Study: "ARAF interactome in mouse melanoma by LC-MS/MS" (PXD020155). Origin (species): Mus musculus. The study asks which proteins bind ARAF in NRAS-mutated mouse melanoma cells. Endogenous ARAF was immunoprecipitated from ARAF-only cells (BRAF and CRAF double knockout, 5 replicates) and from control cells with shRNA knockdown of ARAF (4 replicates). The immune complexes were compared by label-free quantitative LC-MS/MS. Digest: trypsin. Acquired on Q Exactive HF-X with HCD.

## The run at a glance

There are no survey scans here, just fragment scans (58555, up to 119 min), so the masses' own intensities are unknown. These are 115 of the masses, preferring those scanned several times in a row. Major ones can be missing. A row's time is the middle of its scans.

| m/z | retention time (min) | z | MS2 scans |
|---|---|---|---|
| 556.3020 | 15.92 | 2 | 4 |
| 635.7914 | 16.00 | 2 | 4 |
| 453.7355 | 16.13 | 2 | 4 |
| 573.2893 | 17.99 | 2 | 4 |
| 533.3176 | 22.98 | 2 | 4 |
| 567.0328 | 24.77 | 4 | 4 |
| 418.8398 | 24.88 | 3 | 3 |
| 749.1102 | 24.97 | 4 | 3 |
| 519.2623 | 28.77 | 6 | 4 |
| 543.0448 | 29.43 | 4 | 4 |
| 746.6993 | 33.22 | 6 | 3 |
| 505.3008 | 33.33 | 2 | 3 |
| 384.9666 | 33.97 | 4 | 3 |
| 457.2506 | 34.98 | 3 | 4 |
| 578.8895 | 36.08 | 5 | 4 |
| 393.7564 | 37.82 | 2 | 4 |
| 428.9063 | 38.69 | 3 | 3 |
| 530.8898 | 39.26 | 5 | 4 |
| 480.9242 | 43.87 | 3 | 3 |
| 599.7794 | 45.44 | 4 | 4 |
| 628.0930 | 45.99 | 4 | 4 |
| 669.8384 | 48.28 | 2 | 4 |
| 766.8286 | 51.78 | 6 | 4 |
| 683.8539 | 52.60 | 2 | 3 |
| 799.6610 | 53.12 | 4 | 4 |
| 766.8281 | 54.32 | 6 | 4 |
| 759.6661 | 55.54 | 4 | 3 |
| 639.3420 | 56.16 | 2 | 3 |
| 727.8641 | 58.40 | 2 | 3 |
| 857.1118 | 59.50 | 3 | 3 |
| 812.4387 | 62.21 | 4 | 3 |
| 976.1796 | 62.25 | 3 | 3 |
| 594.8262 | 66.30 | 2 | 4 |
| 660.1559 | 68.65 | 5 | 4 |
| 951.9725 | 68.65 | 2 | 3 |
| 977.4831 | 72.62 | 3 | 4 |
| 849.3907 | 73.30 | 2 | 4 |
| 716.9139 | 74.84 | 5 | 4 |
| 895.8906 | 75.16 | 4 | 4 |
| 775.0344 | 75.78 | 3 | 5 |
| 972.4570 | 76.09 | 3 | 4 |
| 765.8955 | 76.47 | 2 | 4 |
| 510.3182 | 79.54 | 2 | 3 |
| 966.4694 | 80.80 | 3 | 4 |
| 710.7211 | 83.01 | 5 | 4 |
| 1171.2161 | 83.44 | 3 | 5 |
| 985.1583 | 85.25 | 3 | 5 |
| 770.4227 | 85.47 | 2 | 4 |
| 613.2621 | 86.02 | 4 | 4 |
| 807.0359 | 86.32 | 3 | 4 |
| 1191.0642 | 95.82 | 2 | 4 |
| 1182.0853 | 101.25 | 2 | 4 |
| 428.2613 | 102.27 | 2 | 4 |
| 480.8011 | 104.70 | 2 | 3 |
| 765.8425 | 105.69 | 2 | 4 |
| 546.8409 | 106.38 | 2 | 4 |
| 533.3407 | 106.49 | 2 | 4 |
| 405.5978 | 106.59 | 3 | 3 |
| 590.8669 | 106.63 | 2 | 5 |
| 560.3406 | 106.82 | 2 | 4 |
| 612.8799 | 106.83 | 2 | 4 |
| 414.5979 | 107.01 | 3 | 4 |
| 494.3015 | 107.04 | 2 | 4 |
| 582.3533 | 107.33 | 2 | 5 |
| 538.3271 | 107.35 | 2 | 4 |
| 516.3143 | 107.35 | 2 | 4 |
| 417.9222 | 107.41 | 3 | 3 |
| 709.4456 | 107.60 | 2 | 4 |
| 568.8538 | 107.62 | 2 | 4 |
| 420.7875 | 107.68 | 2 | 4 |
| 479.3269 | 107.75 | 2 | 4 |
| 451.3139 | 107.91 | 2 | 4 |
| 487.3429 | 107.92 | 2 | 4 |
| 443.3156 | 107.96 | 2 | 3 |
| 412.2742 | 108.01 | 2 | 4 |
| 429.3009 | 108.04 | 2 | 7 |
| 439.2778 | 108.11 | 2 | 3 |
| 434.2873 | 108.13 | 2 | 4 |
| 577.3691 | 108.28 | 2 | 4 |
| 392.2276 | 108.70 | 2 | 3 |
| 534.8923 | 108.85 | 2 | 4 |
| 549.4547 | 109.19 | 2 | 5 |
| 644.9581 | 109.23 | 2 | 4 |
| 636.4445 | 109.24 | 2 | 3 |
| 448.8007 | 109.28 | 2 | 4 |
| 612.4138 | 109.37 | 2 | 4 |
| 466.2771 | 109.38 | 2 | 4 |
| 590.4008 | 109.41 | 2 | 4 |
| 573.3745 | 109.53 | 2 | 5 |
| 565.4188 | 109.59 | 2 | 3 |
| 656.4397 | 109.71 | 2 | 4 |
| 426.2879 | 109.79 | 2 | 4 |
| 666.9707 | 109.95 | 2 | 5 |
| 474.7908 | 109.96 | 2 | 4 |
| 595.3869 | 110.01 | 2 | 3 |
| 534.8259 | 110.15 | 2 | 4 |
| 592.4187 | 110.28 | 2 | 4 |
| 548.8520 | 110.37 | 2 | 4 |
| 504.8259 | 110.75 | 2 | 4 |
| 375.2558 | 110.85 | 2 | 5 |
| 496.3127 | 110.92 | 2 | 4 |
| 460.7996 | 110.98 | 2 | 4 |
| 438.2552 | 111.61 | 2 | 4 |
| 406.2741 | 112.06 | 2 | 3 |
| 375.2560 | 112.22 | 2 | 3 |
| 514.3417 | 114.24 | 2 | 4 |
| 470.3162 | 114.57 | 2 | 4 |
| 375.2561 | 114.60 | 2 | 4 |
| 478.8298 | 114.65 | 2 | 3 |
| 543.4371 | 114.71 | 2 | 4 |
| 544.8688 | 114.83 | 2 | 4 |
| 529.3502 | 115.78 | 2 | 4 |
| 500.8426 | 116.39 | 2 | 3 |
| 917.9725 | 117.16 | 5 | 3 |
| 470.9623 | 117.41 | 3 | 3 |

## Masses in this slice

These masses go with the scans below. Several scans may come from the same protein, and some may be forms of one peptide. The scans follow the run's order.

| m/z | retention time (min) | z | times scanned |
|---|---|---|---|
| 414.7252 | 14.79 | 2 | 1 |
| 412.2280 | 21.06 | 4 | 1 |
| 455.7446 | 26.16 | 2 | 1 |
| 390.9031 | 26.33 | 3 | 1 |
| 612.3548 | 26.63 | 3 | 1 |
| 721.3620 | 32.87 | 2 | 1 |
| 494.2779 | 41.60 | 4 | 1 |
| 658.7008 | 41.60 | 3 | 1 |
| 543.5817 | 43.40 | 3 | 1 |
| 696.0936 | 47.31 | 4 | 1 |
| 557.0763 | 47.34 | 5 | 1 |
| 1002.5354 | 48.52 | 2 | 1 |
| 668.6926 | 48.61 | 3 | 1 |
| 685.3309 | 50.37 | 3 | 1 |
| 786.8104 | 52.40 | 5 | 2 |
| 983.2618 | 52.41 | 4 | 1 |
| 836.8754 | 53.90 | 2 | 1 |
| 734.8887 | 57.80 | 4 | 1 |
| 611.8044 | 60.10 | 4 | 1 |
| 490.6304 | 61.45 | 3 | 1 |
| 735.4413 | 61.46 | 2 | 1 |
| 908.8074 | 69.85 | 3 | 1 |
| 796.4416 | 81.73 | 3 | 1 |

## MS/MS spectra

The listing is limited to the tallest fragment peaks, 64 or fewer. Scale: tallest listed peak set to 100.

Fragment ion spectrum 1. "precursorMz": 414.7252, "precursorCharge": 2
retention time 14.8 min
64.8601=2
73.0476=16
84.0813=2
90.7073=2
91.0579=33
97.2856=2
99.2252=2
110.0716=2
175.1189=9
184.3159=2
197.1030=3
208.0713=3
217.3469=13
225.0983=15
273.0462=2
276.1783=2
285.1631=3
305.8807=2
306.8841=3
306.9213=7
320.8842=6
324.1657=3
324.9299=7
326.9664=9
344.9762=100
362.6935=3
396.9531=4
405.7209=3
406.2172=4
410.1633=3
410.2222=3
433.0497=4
First choice: SHVSSRR (medium, 75%)
From: Serine/arginine repetitive matrix protein 2 (Srrm2, Q8BTI8), if the peptide is right
Marked peaks: b2 at 225.0983 | y1 at 175.1189 | parent-NH3++ at 406.2172 | b3 at 324.1657 | y6-NH3++ at 362.6935 | a2 at 197.1030 | parent-H2O++ at 405.7209 | Imm-H at 110.0716

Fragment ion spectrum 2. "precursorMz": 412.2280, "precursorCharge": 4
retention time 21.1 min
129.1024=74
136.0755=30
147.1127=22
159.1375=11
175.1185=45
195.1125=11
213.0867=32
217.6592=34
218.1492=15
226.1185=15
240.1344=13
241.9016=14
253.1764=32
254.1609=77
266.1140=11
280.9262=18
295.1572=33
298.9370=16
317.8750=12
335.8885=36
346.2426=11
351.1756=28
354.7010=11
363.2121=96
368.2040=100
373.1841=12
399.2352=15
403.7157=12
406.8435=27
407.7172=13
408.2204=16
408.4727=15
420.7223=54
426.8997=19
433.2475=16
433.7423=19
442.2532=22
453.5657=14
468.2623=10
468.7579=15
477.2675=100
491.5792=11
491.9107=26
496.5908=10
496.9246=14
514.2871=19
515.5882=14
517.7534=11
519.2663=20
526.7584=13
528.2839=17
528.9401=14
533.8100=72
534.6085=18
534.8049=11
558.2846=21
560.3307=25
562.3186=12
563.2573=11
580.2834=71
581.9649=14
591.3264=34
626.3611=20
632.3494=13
First choice: RPNPDILDHERKR (high, 99%)
From: Serine/arginine repetitive matrix protein 2 (Srrm2, Q8BTI8)
Marked peaks: b3 at 368.2040 | y7++ at 477.2675 | y5++ at 363.2121 | b2 at 254.1609 | y8++ at 533.8100 | b5 at 580.2834 | y6++ at 420.7223 | y1 at 175.1185 | y9++ at 591.3264 | int(PD) at 213.0867 | b3-NH3 at 351.1756 | y10+++ at 426.8997 | y7-NH3++ at 468.7579 | y5-NH3++ at 354.7010 | b5-NH3 at 563.2573 | y7-H2O++ at 468.2623

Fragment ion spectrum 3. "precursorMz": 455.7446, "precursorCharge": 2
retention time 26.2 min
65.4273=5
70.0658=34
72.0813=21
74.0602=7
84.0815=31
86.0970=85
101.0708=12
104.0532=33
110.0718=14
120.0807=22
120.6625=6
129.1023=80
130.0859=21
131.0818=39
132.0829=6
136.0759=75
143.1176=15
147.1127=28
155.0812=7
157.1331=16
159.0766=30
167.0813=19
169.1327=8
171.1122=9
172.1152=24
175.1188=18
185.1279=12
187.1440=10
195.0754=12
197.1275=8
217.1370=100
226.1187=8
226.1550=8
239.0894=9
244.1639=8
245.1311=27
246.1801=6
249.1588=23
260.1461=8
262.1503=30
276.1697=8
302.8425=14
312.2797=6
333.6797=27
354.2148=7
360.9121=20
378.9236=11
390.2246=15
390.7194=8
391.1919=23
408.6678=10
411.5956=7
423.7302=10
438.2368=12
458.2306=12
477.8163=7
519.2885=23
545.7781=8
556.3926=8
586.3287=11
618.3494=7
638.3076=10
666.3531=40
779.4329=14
First choice: MLFKESR (high, 99%)
From: Ubinuclein-2 (Ubn2, Q80WC1)
Marked peaks: a2 at 217.1370 | Imm-L/I at 86.0970 | y5 at 666.3531 | Imm-M at 104.0532 | Imm-K-NH3 at 84.0815 | y2 at 262.1503 | y5++ at 333.6797 | b2 at 245.1311 | y3 at 391.1919 | y4 at 519.2885 | Imm-F at 120.0807 | y1 at 175.1188 | y6++ at 390.2246 | y6 at 779.4329 | y4++ at 260.1461

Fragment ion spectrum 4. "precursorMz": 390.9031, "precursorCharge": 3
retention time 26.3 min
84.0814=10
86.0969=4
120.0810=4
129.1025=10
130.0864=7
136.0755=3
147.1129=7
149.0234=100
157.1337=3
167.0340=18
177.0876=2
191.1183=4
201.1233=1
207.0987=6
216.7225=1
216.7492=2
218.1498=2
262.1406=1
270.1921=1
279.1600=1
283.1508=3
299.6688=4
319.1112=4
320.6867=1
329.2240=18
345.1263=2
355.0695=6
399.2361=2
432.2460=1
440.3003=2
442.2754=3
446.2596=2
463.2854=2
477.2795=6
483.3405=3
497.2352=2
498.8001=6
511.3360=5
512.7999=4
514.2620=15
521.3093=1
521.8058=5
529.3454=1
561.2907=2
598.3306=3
First choice: RIEDLRVAAK (high, 99%)
From: Ubinuclein-2 (Ubn2, Q80WC1)
Marked peaks: y6++ at 329.2240 | b4 at 514.2620 | y1-H2O at 129.1025 | Imm-K-NH3 at 84.0814 | y1-NH3 at 130.0864 | y1 at 147.1129 | b8++ at 477.2795 | y9-H2O++ at 498.8001 | Imm-L/I at 86.0969 | b9++ at 512.7999 | b3-H2O++ at 191.1183 | int(LRVA) at 440.3003 | y2 at 218.1498 | b4-NH3 at 497.2352 | b3 at 399.2361 | b2 at 270.1921 | y2-NH3 at 201.1233

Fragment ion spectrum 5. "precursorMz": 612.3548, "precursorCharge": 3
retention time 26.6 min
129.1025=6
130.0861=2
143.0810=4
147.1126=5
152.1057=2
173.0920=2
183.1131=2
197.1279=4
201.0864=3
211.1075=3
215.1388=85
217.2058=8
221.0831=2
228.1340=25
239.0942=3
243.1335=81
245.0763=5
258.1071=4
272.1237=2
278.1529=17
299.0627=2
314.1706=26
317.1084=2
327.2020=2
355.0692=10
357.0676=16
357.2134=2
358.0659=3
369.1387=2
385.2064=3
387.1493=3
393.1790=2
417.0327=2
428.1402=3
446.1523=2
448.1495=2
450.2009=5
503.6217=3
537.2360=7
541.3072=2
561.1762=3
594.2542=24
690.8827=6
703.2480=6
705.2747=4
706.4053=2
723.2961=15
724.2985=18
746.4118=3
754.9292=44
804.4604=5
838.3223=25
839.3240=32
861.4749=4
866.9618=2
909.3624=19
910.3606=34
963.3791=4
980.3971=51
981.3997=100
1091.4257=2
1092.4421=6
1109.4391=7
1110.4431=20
First choice: LNVPTTKPRPGLREEK (fairly high, 90%)
From: Ubinuclein-2 (Ubn2, Q80WC1)
Marked peaks: y13++ at 754.9292 | b2 at 228.1340 | y1-H2O at 129.1025 | y14++ at 804.4604 | y1 at 147.1126 | y13+++ at 503.6217 | y13-NH3++ at 746.4118 | b2-NH3 at 211.1075 | y9++ at 541.3072 | y1-NH3 at 130.0861 | b3 at 327.2020 | y12++ at 706.4053

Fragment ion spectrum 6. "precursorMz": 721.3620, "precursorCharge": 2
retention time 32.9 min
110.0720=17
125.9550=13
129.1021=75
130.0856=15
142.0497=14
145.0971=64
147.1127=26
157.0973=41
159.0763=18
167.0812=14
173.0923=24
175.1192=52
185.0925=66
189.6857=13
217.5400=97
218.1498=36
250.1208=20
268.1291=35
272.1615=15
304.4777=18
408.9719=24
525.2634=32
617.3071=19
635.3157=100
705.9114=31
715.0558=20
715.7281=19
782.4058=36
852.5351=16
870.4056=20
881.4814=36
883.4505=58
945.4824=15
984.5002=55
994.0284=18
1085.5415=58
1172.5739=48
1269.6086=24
First choice: TAPSTTTSSNYLAK (high, 99%)
From: Ubinuclein-2 (Ubn2, Q80WC1)
Marked peaks: y12++ at 635.3157 | y1-H2O at 129.1021 | int(PS) at 185.0925 | a2 at 145.0971 | y8 at 883.4505 | y10 at 1085.5415 | y9 at 984.5002 | y11 at 1172.5739 | int(PS-CO) at 157.0973 | y2 at 218.1498 | y7 at 782.4058 | y1 at 147.1127 | y12 at 1269.6086 | b2 at 173.0923 | y1-NH3 at 130.0856 | int(PS-H2O) at 167.0812

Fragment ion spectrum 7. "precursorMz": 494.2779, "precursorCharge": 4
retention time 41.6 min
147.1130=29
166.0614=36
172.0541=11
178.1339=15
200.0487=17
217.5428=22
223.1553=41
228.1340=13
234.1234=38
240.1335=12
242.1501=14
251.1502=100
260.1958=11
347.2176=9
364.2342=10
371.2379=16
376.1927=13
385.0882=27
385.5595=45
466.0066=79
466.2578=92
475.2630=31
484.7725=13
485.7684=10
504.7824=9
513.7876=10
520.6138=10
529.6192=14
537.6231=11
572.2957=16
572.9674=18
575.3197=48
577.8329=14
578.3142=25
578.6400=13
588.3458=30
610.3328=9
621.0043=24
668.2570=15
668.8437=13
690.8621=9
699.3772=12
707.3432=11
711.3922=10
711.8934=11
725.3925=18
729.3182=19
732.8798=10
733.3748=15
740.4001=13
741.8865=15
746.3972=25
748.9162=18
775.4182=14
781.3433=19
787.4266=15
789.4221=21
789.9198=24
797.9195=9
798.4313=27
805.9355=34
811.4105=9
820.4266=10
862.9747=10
First choice: LHLNVQDDRLREPLQK (high, 98%)
From: Ubinuclein-2 (Ubn2, Q80WC1)
Marked peaks: b2 at 251.1502 | y15++++ M+1 at 466.2578 | y15++++ at 466.0066 | y14+++ at 575.3197 | y9+++ at 385.5595 | a2 at 223.1553 | y13++ at 805.9355 | y1 at 147.1130 | y15+++ at 621.0043 | y12++ at 748.9162 | b13+++ at 529.6192 | y9++ at 577.8329 | y12-NH3++ at 740.4001 | y11++ at 699.3772 | y13+++ at 537.6231 | b3 at 364.2342 | b7 at 820.4266 | y11-NH3++ at 690.8621 | y8+++ at 347.2176
Another precursor seems to contribute: THQEGDILLVNSR [z=3] - y3 at 376.1927 | y4 at 475.2630 | y5 at 588.3458 | b7 at 781.3433

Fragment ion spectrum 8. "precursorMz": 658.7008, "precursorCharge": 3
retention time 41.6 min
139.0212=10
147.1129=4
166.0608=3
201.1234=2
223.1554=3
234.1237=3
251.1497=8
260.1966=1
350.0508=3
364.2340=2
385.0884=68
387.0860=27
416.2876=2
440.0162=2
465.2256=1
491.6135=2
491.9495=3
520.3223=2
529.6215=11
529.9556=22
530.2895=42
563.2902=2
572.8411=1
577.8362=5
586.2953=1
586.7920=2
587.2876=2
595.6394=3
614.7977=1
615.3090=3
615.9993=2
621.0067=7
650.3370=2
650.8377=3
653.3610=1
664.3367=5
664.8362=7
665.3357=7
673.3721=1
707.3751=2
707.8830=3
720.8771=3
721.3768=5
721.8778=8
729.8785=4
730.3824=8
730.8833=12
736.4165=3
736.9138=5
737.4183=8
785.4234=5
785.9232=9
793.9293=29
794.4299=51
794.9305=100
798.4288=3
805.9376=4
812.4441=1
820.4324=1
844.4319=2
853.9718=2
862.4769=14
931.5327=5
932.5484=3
The same neutral mass as scan 7, at another charge and at about the same time. The peaks in common include that scan's b2, b3, b7, y1, y9++, y13++ and y15+++.
First choice: LHLNVQDDRLREPLQK (fairly high, 90%)
From: Ubinuclein-2 (Ubn2, Q80WC1)
Marked peaks: b13++ M+1 at 794.4299 | b13++ at 793.9293 | y14++ at 862.4769 | b2 at 251.1497 | y15+++ at 621.0067 | y9++ at 577.8362 | y13++ at 805.9376 | y1 at 147.1129 | a2 at 223.1554 | y8++ at 520.3223 | y14-NH3++ at 853.9718 | b3 at 364.2340 | b7 at 820.4324

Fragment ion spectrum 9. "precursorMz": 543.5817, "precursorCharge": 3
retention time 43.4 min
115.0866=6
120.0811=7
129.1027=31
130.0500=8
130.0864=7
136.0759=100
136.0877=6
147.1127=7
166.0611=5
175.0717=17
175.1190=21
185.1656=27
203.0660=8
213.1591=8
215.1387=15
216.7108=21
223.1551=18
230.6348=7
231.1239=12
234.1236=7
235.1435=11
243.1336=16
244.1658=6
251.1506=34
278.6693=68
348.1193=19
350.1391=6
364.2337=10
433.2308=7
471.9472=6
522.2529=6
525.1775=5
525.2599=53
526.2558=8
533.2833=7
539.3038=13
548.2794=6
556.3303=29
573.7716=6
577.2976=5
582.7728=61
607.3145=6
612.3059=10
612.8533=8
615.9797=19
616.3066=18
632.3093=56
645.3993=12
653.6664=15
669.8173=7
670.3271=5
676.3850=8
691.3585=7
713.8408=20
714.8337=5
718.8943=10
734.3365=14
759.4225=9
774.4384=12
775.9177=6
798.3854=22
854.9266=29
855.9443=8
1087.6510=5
First choice: DSYVDGSSFDPQRR (fairly high, 90%)
From: Serine/arginine repetitive matrix protein 2 (Srrm2, Q8BTI8)
Marked peaks: Imm-Y at 136.0759 | y4++ at 278.6693 | y10++ at 582.7728 | y11++ at 632.3093 | y9++ at 525.2599 | y4 at 556.3303 | y1 at 175.1190 | y12++ at 713.8408 | b3-H2O at 348.1193 | a2 at 175.0717 | y4-NH3 at 539.3038 | b2 at 203.0660 | Imm-F at 120.0811 | y10-H2O++ at 573.7716

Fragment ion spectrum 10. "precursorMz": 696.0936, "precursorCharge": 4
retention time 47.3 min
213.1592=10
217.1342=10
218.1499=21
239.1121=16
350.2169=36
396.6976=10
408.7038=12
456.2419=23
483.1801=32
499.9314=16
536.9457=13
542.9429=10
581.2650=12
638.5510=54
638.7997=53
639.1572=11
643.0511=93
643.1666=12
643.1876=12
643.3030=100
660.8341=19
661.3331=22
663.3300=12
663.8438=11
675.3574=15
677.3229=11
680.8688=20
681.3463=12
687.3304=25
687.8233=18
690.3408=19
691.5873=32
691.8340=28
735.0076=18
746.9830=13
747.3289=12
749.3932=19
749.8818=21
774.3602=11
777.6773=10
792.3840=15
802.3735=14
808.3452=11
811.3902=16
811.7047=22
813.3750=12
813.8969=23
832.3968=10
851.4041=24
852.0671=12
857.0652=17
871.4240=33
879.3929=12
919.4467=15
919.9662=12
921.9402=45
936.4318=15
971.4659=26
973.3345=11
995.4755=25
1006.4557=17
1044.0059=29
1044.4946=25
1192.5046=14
First choice: LVHTEDPFTDEHKERQEVEMLAK (fairly high, 90%)
From: Ubinuclein-2 (Ubn2, Q80WC1)
Marked peaks: y21++++ M+1 at 643.3030 | y21++++ at 643.0511 | y15++ at 921.9402 | b3 at 350.2169 | y14++ at 871.4240 | int(HTED) at 483.1801 | parent-H2O++++ at 691.5873 | y17++ at 1044.0059 | parent-NH3++++ at 691.8340 | y16++ at 995.4755 | y2 at 218.1499 | y11++ at 680.8688 | y12++ at 749.3932 | y21+++ at 857.0652 | y12+++ at 499.9314 | y20+++ at 811.3902 | b7 at 792.3840 | b6-H2O at 677.3229 | y13+++ at 542.9429 | b2 at 213.1592 | b7++ at 396.6976 | b4-H2O++ at 217.1342

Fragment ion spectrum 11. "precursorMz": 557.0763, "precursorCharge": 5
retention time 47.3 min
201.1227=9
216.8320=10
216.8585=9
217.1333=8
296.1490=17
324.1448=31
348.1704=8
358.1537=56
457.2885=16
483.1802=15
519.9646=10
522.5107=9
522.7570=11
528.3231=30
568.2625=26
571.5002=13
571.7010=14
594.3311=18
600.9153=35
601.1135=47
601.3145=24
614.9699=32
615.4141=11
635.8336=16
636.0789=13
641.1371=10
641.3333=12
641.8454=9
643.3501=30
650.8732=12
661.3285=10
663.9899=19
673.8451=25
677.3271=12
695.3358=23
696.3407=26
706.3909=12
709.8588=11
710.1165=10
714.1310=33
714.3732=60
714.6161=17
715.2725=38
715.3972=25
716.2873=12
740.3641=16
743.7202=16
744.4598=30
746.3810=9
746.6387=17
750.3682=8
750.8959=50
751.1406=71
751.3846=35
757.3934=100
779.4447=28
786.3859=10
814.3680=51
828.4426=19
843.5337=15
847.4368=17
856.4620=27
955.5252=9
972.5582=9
First choice: LVHTEDPFTDEHKERQEVEMLAK (low, 60%)
From: Ubinuclein-2 (Ubn2, Q80WC1), if the peptide is right
Marked peaks: y15+++ at 614.9699 | y17+++ at 696.3407 | b6 at 695.3358 | y16+++ at 663.9899 | b6-H2O at 677.3271 | y2-NH3 at 201.1227 | b4-H2O++ at 217.1333 | b6++ at 348.1704
Another precursor seems to contribute: HWPFM(+15.99)VVNDAGRPK [z=3] - b2 at 324.1448 | y4 at 457.2885 | y5 at 528.3231 | b4 at 568.2625 | y6 at 643.3501 | y7 at 757.3934 | b6 at 814.3680 | y8 at 856.4620 | y9 at 955.5252

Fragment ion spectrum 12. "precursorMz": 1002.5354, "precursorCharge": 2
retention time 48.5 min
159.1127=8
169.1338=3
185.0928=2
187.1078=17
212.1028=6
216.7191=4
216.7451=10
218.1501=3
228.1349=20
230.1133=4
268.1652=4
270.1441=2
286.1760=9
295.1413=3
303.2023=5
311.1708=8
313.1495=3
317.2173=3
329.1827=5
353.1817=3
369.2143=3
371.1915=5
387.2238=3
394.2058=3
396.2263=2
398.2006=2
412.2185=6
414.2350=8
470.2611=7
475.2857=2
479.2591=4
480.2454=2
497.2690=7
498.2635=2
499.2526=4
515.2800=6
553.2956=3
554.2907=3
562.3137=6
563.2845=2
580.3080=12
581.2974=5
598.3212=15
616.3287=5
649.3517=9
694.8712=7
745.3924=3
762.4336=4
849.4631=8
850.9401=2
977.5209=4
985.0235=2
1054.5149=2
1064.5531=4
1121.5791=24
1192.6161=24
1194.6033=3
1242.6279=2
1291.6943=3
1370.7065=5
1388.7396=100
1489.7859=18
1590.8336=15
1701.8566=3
First choice: SVVQTTPVAGSQSLSSGTVAK (high, 99%)
From: Serine/arginine repetitive matrix protein 2 (Srrm2, Q8BTI8)
Marked peaks: y15 at 1388.7396 | y13 at 1192.6161 | y12 at 1121.5791 | int(VQ) at 228.1349 | y16 at 1489.7859 | b2 at 187.1078 | b6-H2O at 598.3212 | y17 at 1590.8336 | b3 at 286.1760 | y7 at 649.3517 | int(VQT-H2O) at 311.1708 | a2 at 159.1127 | y9 at 849.4631 | b4 at 414.2350 | y15++ at 694.8712 | b5-H2O at 497.2690 | b5 at 515.2800 | int(PVAGS) at 412.2185 | y6 at 562.3137 | int(QT-H2O) at 212.1028 | y15-H2O at 1370.7065 | b6 at 616.3287 | int(VQT) at 329.1827 | y8 at 762.4336 | b3-H2O at 268.1652 | int(QT) at 230.1133 | y11 at 1064.5531 | y10 at 977.5209 | y2 at 218.1501 | y14 at 1291.6943 | y3 at 317.2173 | y18-NH3 at 1701.8566 | int(TPVA) at 369.2143 | y16++ at 745.3924 | y5 at 475.2857 | b13 at 1242.6279 | b4-H2O at 396.2263 | y18-H2O++ at 850.9401

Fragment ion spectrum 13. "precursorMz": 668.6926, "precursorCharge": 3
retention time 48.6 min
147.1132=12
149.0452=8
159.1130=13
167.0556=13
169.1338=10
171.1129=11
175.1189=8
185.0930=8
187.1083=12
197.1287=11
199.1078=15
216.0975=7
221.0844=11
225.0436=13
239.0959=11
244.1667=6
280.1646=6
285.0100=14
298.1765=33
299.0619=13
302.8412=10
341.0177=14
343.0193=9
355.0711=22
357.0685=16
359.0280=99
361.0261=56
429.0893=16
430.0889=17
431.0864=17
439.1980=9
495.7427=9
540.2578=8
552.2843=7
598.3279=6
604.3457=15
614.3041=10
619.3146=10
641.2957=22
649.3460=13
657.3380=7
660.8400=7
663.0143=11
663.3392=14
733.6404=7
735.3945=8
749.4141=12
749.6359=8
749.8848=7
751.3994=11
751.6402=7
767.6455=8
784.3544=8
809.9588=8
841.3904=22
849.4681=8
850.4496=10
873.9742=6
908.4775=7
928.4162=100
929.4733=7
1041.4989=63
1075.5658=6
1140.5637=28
The same neutral mass as scan 12, in a different charge state and at about the same time. Shared peaks include scan 12's b2, y7 and y9.
First choice: SVVQTTPVAGSQSLSSGTVAK (fairly high, 90%)
From: Serine/arginine repetitive matrix protein 2 (Srrm2, Q8BTI8)
Marked peaks: y7 at 649.3460 | y3++ at 159.1130 | b2 at 187.1083 | y1 at 147.1132 | parent-NH3+++ at 663.0143 | y9 at 849.4681 | y12-H2O++ at 552.2843

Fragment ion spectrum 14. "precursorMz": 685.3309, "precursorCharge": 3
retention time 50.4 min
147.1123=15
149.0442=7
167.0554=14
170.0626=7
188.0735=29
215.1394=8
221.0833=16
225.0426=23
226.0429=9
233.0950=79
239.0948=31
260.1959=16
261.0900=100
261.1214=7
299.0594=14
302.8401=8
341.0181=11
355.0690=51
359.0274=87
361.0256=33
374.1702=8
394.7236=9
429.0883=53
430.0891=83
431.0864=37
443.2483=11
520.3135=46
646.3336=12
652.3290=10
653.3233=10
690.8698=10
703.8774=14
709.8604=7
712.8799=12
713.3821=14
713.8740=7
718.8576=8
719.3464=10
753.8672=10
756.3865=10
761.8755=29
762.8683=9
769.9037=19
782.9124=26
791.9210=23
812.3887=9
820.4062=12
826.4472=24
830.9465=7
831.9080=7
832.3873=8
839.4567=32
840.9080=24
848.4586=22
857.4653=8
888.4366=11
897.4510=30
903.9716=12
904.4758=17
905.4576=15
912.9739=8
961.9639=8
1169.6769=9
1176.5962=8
First choice: MELGTPLRHSGSTS(+79.97)PYLK (very low, 35%); MELGTPLRHS(+79.97)GSTSPYLK (very low, 30%); MELGTPLRHSGS(+79.97)TSPYLK (very low, 20%)
From: Serine/arginine repetitive matrix protein 2 (Srrm2, Q8BTI8)
Marked peaks (best match): b2 at 261.0900 | a2 at 233.0950 | y4 at 520.3135 | y16++ at 897.4510 | y13++ at 761.8755 | y15++ at 840.9080 | y15-H3PO4++ at 791.9210 | y16-H3PO4++ at 848.4586 | y2 at 260.1959 | b17-H3PO4++ at 905.4576 | y1 at 147.1123 | y13-H3PO4++ M+1 at 713.3821 | y13-H3PO4++ at 712.8799 | y16-H2O++ at 888.4366 | y14++ at 812.3887 | y17++ at 961.9639 | y15-NH3++ at 832.3873 | b14-H3PO4++ at 718.8576 | y17-H3PO4++ at 912.9739 | b3 at 374.1702 | y15-H2O++ at 831.9080

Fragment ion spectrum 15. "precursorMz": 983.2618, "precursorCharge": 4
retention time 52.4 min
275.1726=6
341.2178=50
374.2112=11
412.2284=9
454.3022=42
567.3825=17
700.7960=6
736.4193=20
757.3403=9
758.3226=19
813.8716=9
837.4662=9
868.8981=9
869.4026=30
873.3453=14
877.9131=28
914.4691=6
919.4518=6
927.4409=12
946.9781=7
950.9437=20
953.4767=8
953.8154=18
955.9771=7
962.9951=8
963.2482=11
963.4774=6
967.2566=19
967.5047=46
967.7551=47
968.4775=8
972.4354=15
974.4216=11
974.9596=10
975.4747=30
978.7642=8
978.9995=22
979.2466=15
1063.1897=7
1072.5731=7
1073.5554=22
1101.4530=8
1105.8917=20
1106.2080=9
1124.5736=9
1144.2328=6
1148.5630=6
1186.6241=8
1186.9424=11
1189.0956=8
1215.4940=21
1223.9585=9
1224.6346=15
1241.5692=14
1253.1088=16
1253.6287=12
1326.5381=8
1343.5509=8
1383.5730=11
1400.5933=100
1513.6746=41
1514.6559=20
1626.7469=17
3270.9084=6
First choice: LM(+15.99)LLEKDVNPGAKEETPGQRPVVTETHQLAELNEK (low, 60%)
From: Serine/arginine repetitive matrix protein 2 (Srrm2, Q8BTI8), if the peptide is right
Marked peaks: parent-CH4SO++++ M+2 at 967.7551 | parent-CH4SO++++ M+1 at 967.5047 | parent-NH3++++ at 978.9995 | y19++ at 1073.5554 | parent-CH4SO++++ at 967.2566 | y26+++ M+1 at 953.8154 | y22++ at 1253.1088 | parent-NH3++++ M+1 at 979.2466 | b3 at 374.2112 | y33+++ at 1223.9585 | parent-H2O++++ at 978.7642 | y26+++ at 953.4767 | b9 at 1072.5731 | y31+++ at 1148.5630

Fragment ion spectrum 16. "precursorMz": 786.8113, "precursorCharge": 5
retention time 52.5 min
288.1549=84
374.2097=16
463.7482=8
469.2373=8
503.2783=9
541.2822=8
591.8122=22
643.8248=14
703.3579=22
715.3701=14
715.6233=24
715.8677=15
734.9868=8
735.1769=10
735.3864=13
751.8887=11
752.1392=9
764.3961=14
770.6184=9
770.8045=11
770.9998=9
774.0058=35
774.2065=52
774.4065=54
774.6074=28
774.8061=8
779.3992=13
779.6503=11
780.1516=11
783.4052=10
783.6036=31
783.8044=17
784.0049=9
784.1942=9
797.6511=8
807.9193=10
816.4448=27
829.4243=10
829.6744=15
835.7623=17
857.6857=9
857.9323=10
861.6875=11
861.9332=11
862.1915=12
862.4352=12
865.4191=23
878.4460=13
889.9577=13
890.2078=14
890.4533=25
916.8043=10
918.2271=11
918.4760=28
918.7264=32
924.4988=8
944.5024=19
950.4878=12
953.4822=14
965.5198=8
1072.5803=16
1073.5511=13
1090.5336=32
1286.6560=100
First choice: LM(+15.99)LLEKDVNPGAKEETPGQRPVVTETHQLAELNEK (fairly high, 90%)
From: Serine/arginine repetitive matrix protein 2 (Srrm2, Q8BTI8)
Marked peaks: parent-CH4SO^5 M+2 at 774.4065 | parent-CH4SO^5 M+1 at 774.2065 | parent-CH4SO^5 at 774.0058 | parent-NH3^5 M+1 at 783.6036 | parent-CH4SO^5 M+3 at 774.6074 | y7 at 816.4448 | y6 at 703.3579 | y10++ at 591.8122 | y8 at 944.5024 | parent-NH3^5 M+2 at 783.8044 | y22+++ at 835.7623 | b3 at 374.2097 | b9 at 1072.5803 | y26+++ at 953.4822 | y23+++ at 878.4460 | y19++ at 1073.5511 | b26+++ at 950.4878 | parent-NH3^5 at 783.4052 | b25+++ at 916.8043 | y4 at 503.2783 | parent-NH3^5 M+3 at 784.0049 | y8-H2O++ at 463.7482 | y9++ at 541.2822

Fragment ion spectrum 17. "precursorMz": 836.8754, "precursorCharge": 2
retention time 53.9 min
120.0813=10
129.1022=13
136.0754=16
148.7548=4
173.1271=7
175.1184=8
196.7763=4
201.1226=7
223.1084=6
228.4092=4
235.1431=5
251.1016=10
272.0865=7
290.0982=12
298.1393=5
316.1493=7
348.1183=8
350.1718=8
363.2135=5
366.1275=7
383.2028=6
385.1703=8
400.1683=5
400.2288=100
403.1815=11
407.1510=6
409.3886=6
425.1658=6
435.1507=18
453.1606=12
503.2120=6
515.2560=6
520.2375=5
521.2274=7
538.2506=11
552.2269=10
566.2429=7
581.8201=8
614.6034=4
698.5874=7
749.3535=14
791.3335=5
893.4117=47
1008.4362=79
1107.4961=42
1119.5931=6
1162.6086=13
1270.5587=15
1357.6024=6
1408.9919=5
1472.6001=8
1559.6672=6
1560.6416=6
First choice: ISDSYVDGSSFDPQR (high, 99%)
From: Serine/arginine repetitive matrix protein 2 (Srrm2, Q8BTI8)
Marked peaks: y3 at 400.2288 | y9 at 1008.4362 | y8 at 893.4117 | y10 at 1107.4961 | Imm-Y at 136.0754 | y11 at 1270.5587 | y6 at 749.3535 | int(SDS) at 290.0982 | int(SDSY) at 453.1606 | a5 at 538.2506 | b4 at 403.1815 | int(SY) at 251.1016 | Imm-F at 120.0813 | int(DSY-H2O) at 348.1183 | int(SYV) at 350.1718 | y1 at 175.1184 | b4-H2O at 385.1703 | a2 at 173.1271 | b5 at 566.2429 | int(SDS-H2O) at 272.0865 | b3 at 316.1493 | b2 at 201.1226 | int(DSY) at 366.1275 | y4 at 515.2560 | y3-NH3 at 383.2028 | int(SY-CO) at 223.1084 | y14 at 1559.6672 | y12 at 1357.6024 | b3-H2O at 298.1393

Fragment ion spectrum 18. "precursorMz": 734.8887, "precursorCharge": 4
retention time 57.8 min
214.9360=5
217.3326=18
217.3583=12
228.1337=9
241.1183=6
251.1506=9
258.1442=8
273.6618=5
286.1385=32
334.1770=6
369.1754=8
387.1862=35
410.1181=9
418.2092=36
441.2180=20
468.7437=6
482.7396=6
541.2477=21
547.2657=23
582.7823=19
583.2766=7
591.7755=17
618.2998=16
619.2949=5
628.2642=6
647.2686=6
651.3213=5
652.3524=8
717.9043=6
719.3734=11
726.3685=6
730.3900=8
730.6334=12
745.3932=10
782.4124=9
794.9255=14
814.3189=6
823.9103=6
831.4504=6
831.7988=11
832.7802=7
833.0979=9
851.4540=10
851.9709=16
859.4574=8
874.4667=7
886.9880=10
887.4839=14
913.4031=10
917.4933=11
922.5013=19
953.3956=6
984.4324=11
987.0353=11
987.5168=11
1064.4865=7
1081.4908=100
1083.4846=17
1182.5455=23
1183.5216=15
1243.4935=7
First choice: GEEELRHLEAALVKRPNPDILDHER (fairly high, 90%)
From: Serine/arginine repetitive matrix protein 2 (Srrm2, Q8BTI8)
Marked peaks: b9++ at 547.2657 | y3 at 441.2180 | b10++ at 582.7823 | y16++ at 922.5013 | b11++ at 618.2998 | y13++ at 794.9255 | y15++ M+1 at 887.4839 | parent-NH3++++ at 730.6334 | y17++ at 987.0353 | y23+++ at 917.4933 | y15++ at 886.9880 | y12++ at 745.3932 | y14++ at 851.4540 | y6 at 782.4124 | parent-H2O++++ at 730.3900 | b22+++ at 832.7802 | y22+++ at 874.4667 | y21+++ at 831.4504 | b8++ at 482.7396 | y5-H2O at 651.3213

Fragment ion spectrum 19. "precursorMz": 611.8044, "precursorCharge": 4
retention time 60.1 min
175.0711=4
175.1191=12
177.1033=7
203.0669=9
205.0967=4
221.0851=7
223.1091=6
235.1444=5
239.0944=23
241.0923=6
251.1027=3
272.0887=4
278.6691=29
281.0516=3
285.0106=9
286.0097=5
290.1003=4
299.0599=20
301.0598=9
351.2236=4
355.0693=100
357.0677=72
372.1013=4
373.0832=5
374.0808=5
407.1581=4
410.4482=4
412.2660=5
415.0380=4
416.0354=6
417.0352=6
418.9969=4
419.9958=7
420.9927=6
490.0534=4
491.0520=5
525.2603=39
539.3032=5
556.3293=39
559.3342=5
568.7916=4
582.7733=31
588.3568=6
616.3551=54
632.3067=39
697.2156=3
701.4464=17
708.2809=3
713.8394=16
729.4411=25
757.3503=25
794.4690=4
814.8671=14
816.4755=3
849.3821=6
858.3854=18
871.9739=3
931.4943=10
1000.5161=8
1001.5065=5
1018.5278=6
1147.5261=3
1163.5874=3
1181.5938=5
Compared with scan 9, the neutral mass is about 815.47 Da heavier. Recurring here: scan 9's y1, y4, y4++, y9++, y10++, y11++ and y12++. Moved by the same mass: scan 9's b2 to 1018.5278 (b10 here).
First choice: LRAAFGISDSYVDGSSFDPQRR (high, 99%)
From: Serine/arginine repetitive matrix protein 2 (Srrm2, Q8BTI8)
Marked peaks: b6 at 616.3551 | y11++ at 632.3067 | y9++ at 525.2603 | y4 at 556.3293 | y10++ at 582.7733 | y4++ at 278.6691 | b7 at 729.4411 | y13++ at 757.3503 | y15++ at 858.3854 | a7 at 701.4464 | y12++ at 713.8394 | y14++ at 814.8671 | y1 at 175.1191 | b9 at 931.4943 | int(SD) at 203.0669 | b10-H2O at 1000.5161 | int(FG-CO) at 177.1033 | y15-H2O++ at 849.3821 | int(SY-CO) at 223.1091 | a6 at 588.3568 | b10 at 1018.5278 | b10-NH3 at 1001.5065 | b5 at 559.3342 | y4-NH3 at 539.3032 | b4 at 412.2660 | b11 at 1181.5938 | int(SS) at 175.0711 | int(SDS-H2O) at 272.0887 | int(FG) at 205.0967 | int(SDS) at 290.1003 | b8 at 816.4755 | b11-H2O at 1163.5874 | int(SY) at 251.1027

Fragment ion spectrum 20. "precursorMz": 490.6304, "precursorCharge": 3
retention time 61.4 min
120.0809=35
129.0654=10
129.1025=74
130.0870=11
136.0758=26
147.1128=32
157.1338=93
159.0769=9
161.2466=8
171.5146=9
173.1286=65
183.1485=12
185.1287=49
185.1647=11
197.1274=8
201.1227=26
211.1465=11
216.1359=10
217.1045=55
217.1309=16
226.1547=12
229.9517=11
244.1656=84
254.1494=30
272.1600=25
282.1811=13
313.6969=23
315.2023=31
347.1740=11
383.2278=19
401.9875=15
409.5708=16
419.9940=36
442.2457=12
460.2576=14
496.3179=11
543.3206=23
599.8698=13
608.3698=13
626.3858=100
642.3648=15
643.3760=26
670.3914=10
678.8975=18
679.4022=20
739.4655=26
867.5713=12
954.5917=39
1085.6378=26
First choice: LASIMSKLPLATPK (high, 98%)
From: Ubinuclein-2 (Ubn2, Q80WC1)
Marked peaks: y6 at 626.3858 | a2 at 157.1338 | y2 at 244.1656 | y1-H2O at 129.1025 | int(SI-CO) at 173.1286 | b2 at 185.1287 | y9 at 954.5917 | y1 at 147.1128 | b3-H2O at 254.1494 | y12++ at 643.3760 | y7 at 739.4655 | y10 at 1085.6378 | int(SI) at 201.1227 | b3 at 272.1600 | y6++ at 313.6969 | y10++ at 543.3206 | y13++ M+1 at 679.4022 | int(PLAT) at 383.2278 | y13++ at 678.8975 | int(IMSK) at 460.2576 | y6-H2O at 608.3698 | int(PLA) at 282.1811 | y11++ at 599.8698 | y8 at 867.5713 | y2-H2O at 226.1547 | y1-NH3 at 130.0870 | int(MSK) at 347.1740 | int(SK) at 216.1359 | y13-NH3++ at 670.3914 | int(AS) at 159.0769

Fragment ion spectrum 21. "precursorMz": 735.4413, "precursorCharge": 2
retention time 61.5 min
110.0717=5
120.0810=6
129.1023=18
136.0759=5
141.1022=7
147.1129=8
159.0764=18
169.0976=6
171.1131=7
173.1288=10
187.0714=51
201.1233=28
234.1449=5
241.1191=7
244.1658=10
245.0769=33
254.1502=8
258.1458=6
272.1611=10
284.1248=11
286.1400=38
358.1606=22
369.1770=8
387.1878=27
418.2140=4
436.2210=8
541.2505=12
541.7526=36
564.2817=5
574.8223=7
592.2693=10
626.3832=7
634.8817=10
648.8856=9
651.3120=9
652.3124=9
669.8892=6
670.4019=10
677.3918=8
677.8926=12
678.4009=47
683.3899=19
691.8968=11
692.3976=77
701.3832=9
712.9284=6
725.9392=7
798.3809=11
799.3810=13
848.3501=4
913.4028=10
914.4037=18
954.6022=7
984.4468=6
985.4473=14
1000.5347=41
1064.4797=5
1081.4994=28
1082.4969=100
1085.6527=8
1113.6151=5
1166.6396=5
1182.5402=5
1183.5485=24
The same neutral mass as scan 20, at another charge and at about the same time. Shared peaks include scan 20's b3, y1, y2, y6, y9 and y10.
First choice: LASIMSKLPLATPK (fairly high, 90%)
From: Ubinuclein-2 (Ubn2, Q80WC1)
Marked peaks: y1-H2O at 129.1023 | b3 at 272.1611 | y2 at 244.1658 | b3-H2O at 254.1502 | y10 at 1085.6527 | y1 at 147.1129 | y6 at 626.3832 | y9 at 954.6022 | y13-H2O++ at 669.8892
Another precursor seems to contribute: DEILPTTPISEQK [z=2] - b2 at 245.0769 | b3 at 358.1606 | y6 at 701.3832 | y9 at 1000.5347 | y10 at 1113.6151

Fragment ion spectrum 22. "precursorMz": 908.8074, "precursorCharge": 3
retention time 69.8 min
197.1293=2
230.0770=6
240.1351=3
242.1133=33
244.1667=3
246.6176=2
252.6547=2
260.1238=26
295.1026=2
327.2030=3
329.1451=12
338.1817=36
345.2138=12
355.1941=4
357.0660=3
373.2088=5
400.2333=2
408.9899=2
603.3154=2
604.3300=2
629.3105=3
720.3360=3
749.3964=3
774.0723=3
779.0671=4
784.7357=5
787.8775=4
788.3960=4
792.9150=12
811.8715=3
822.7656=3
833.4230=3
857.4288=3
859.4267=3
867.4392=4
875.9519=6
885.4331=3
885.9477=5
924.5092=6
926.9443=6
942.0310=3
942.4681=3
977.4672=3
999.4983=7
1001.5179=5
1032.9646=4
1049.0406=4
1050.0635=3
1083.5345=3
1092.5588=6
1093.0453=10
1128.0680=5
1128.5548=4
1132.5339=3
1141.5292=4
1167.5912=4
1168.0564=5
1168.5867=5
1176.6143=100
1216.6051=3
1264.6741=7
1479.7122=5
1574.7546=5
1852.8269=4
First choice: TSAIPASVNLADSRTPAAAAAMNLASPR (fairly high, 90%)
From: Serine/arginine repetitive matrix protein 2 (Srrm2, Q8BTI8)
Marked peaks: y24++ at 1176.6143 | b3-H2O at 242.1133 | b3 at 260.1238 | y16++ at 792.9150 | a4 at 345.2138 | y20++ at 999.4983 | y22++ at 1092.5588 | y23++ at 1128.0680 | y18++ at 885.9477 | b4 at 373.2088 | y10 at 1001.5179 | y21++ at 1049.0406 | b4-H2O at 355.1941 | y24-H2O++ at 1167.5912 | y7 at 788.3960 | int(PAA) at 240.1351 | y15++ at 749.3964 | int(VNL) at 327.2030

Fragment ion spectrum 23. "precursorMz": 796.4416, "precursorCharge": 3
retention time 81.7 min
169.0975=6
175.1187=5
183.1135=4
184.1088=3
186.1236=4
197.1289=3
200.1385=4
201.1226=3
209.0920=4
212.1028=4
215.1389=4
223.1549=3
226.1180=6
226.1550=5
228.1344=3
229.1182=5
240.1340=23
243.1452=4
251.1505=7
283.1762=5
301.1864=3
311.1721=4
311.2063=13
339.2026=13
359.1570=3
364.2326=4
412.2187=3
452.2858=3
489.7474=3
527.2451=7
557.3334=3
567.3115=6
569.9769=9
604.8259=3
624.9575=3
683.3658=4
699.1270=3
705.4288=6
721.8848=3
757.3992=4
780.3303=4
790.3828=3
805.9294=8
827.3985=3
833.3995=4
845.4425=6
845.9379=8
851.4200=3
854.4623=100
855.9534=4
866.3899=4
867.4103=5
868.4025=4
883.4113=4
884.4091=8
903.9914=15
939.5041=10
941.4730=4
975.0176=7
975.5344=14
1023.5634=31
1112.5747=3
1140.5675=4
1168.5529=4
First choice: LDIPAAVPPAAEEPSFLQPLRR (high, 99%)
From: Inactive rhomboid protein 1 (Rhbdf1, Q6PIX5)
Marked peaks: y15++ at 854.4623 | y19++ at 1023.5634 | int(PAA) at 240.1340 | y16++ at 903.9914 | int(LQP) at 339.2026 | y17++ at 939.5041 | y14++ at 805.9294 | y15-NH3++ at 845.9379 | y18++ at 975.0176 | int(PA) at 169.0975 | y15-H2O++ at 845.4425 | int(QP) at 226.1180 | b2 at 229.1182 | y1 at 175.1187 | y13++ at 757.3992 | y9++ at 557.3334 | y12++ at 721.8848 | int(VP) at 197.1289 | int(LQPL) at 452.2858 | a2 at 201.1226

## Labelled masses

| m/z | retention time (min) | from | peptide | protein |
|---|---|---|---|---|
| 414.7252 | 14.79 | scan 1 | SHVSSRR (uncertain) | Srrm2, if the peptide is right |
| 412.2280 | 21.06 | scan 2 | RPNPDILDHERKR | Srrm2 |
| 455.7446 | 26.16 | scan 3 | MLFKESR | Ubn2 |
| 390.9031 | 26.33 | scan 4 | RIEDLRVAAK | Ubn2 |
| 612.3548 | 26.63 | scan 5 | LNVPTTKPRPGLREEK | Ubn2 |
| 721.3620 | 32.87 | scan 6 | TAPSTTTSSNYLAK | Ubn2 |
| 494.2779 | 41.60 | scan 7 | LHLNVQDDRLREPLQK | Ubn2 |
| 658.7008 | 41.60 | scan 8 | LHLNVQDDRLREPLQK | Ubn2 |
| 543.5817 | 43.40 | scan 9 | DSYVDGSSFDPQRR | Srrm2 |
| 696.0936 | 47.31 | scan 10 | LVHTEDPFTDEHKERQEVEMLAK | Ubn2 |
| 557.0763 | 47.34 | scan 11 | LVHTEDPFTDEHKERQEVEMLAK (uncertain) | Ubn2, if the peptide is right |
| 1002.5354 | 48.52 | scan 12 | SVVQTTPVAGSQSLSSGTVAK | Srrm2 |
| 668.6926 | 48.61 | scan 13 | SVVQTTPVAGSQSLSSGTVAK | Srrm2 |
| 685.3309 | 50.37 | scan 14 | MELGTPLRHSGSTS(+79.97)PYLK (site uncertain) | Srrm2 |
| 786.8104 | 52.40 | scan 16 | LM(+15.99)LLEKDVNPGAKEETPGQRPVVTETHQLAELNEK | Srrm2 |
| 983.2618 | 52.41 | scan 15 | LM(+15.99)LLEKDVNPGAKEETPGQRPVVTETHQLAELNEK (uncertain) | Srrm2, if the peptide is right |
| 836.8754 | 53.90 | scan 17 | ISDSYVDGSSFDPQR | Srrm2 |
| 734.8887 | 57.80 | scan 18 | GEEELRHLEAALVKRPNPDILDHER | Srrm2 |
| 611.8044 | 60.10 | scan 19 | LRAAFGISDSYVDGSSFDPQRR | Srrm2 |
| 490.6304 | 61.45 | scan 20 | LASIMSKLPLATPK | Ubn2 |
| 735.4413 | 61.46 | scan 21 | LASIMSKLPLATPK | Ubn2 |
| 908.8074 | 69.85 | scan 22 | TSAIPASVNLADSRTPAAAAAMNLASPR | Srrm2 |
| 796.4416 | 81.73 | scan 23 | LDIPAAVPPAAEEPSFLQPLRR | Rhbdf1 |

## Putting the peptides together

- Scans 2, 9, 12, 13, 14, 16, 17, 18, 19 and 22: 9 peptides of Serine/arginine repetitive matrix protein 2 (Srrm2, Q8BTI8). These scans cover residues 38-64, 96-130, 135-156, 951-968, 2199-2226 and 2416-2436 of its 2703 residues. Scans 1 and 15 may belong here too.
- Scans 3, 4, 5, 6, 7, 8, 10, 20 and 21: 7 peptides of Ubinuclein-2 (Ubn2, Q80WC1). These scans cover residues 145-167, 445-454, 513-528, 645-651, 759-788 and 971-984 of its 1314 residues. Scan 11 may belong here too.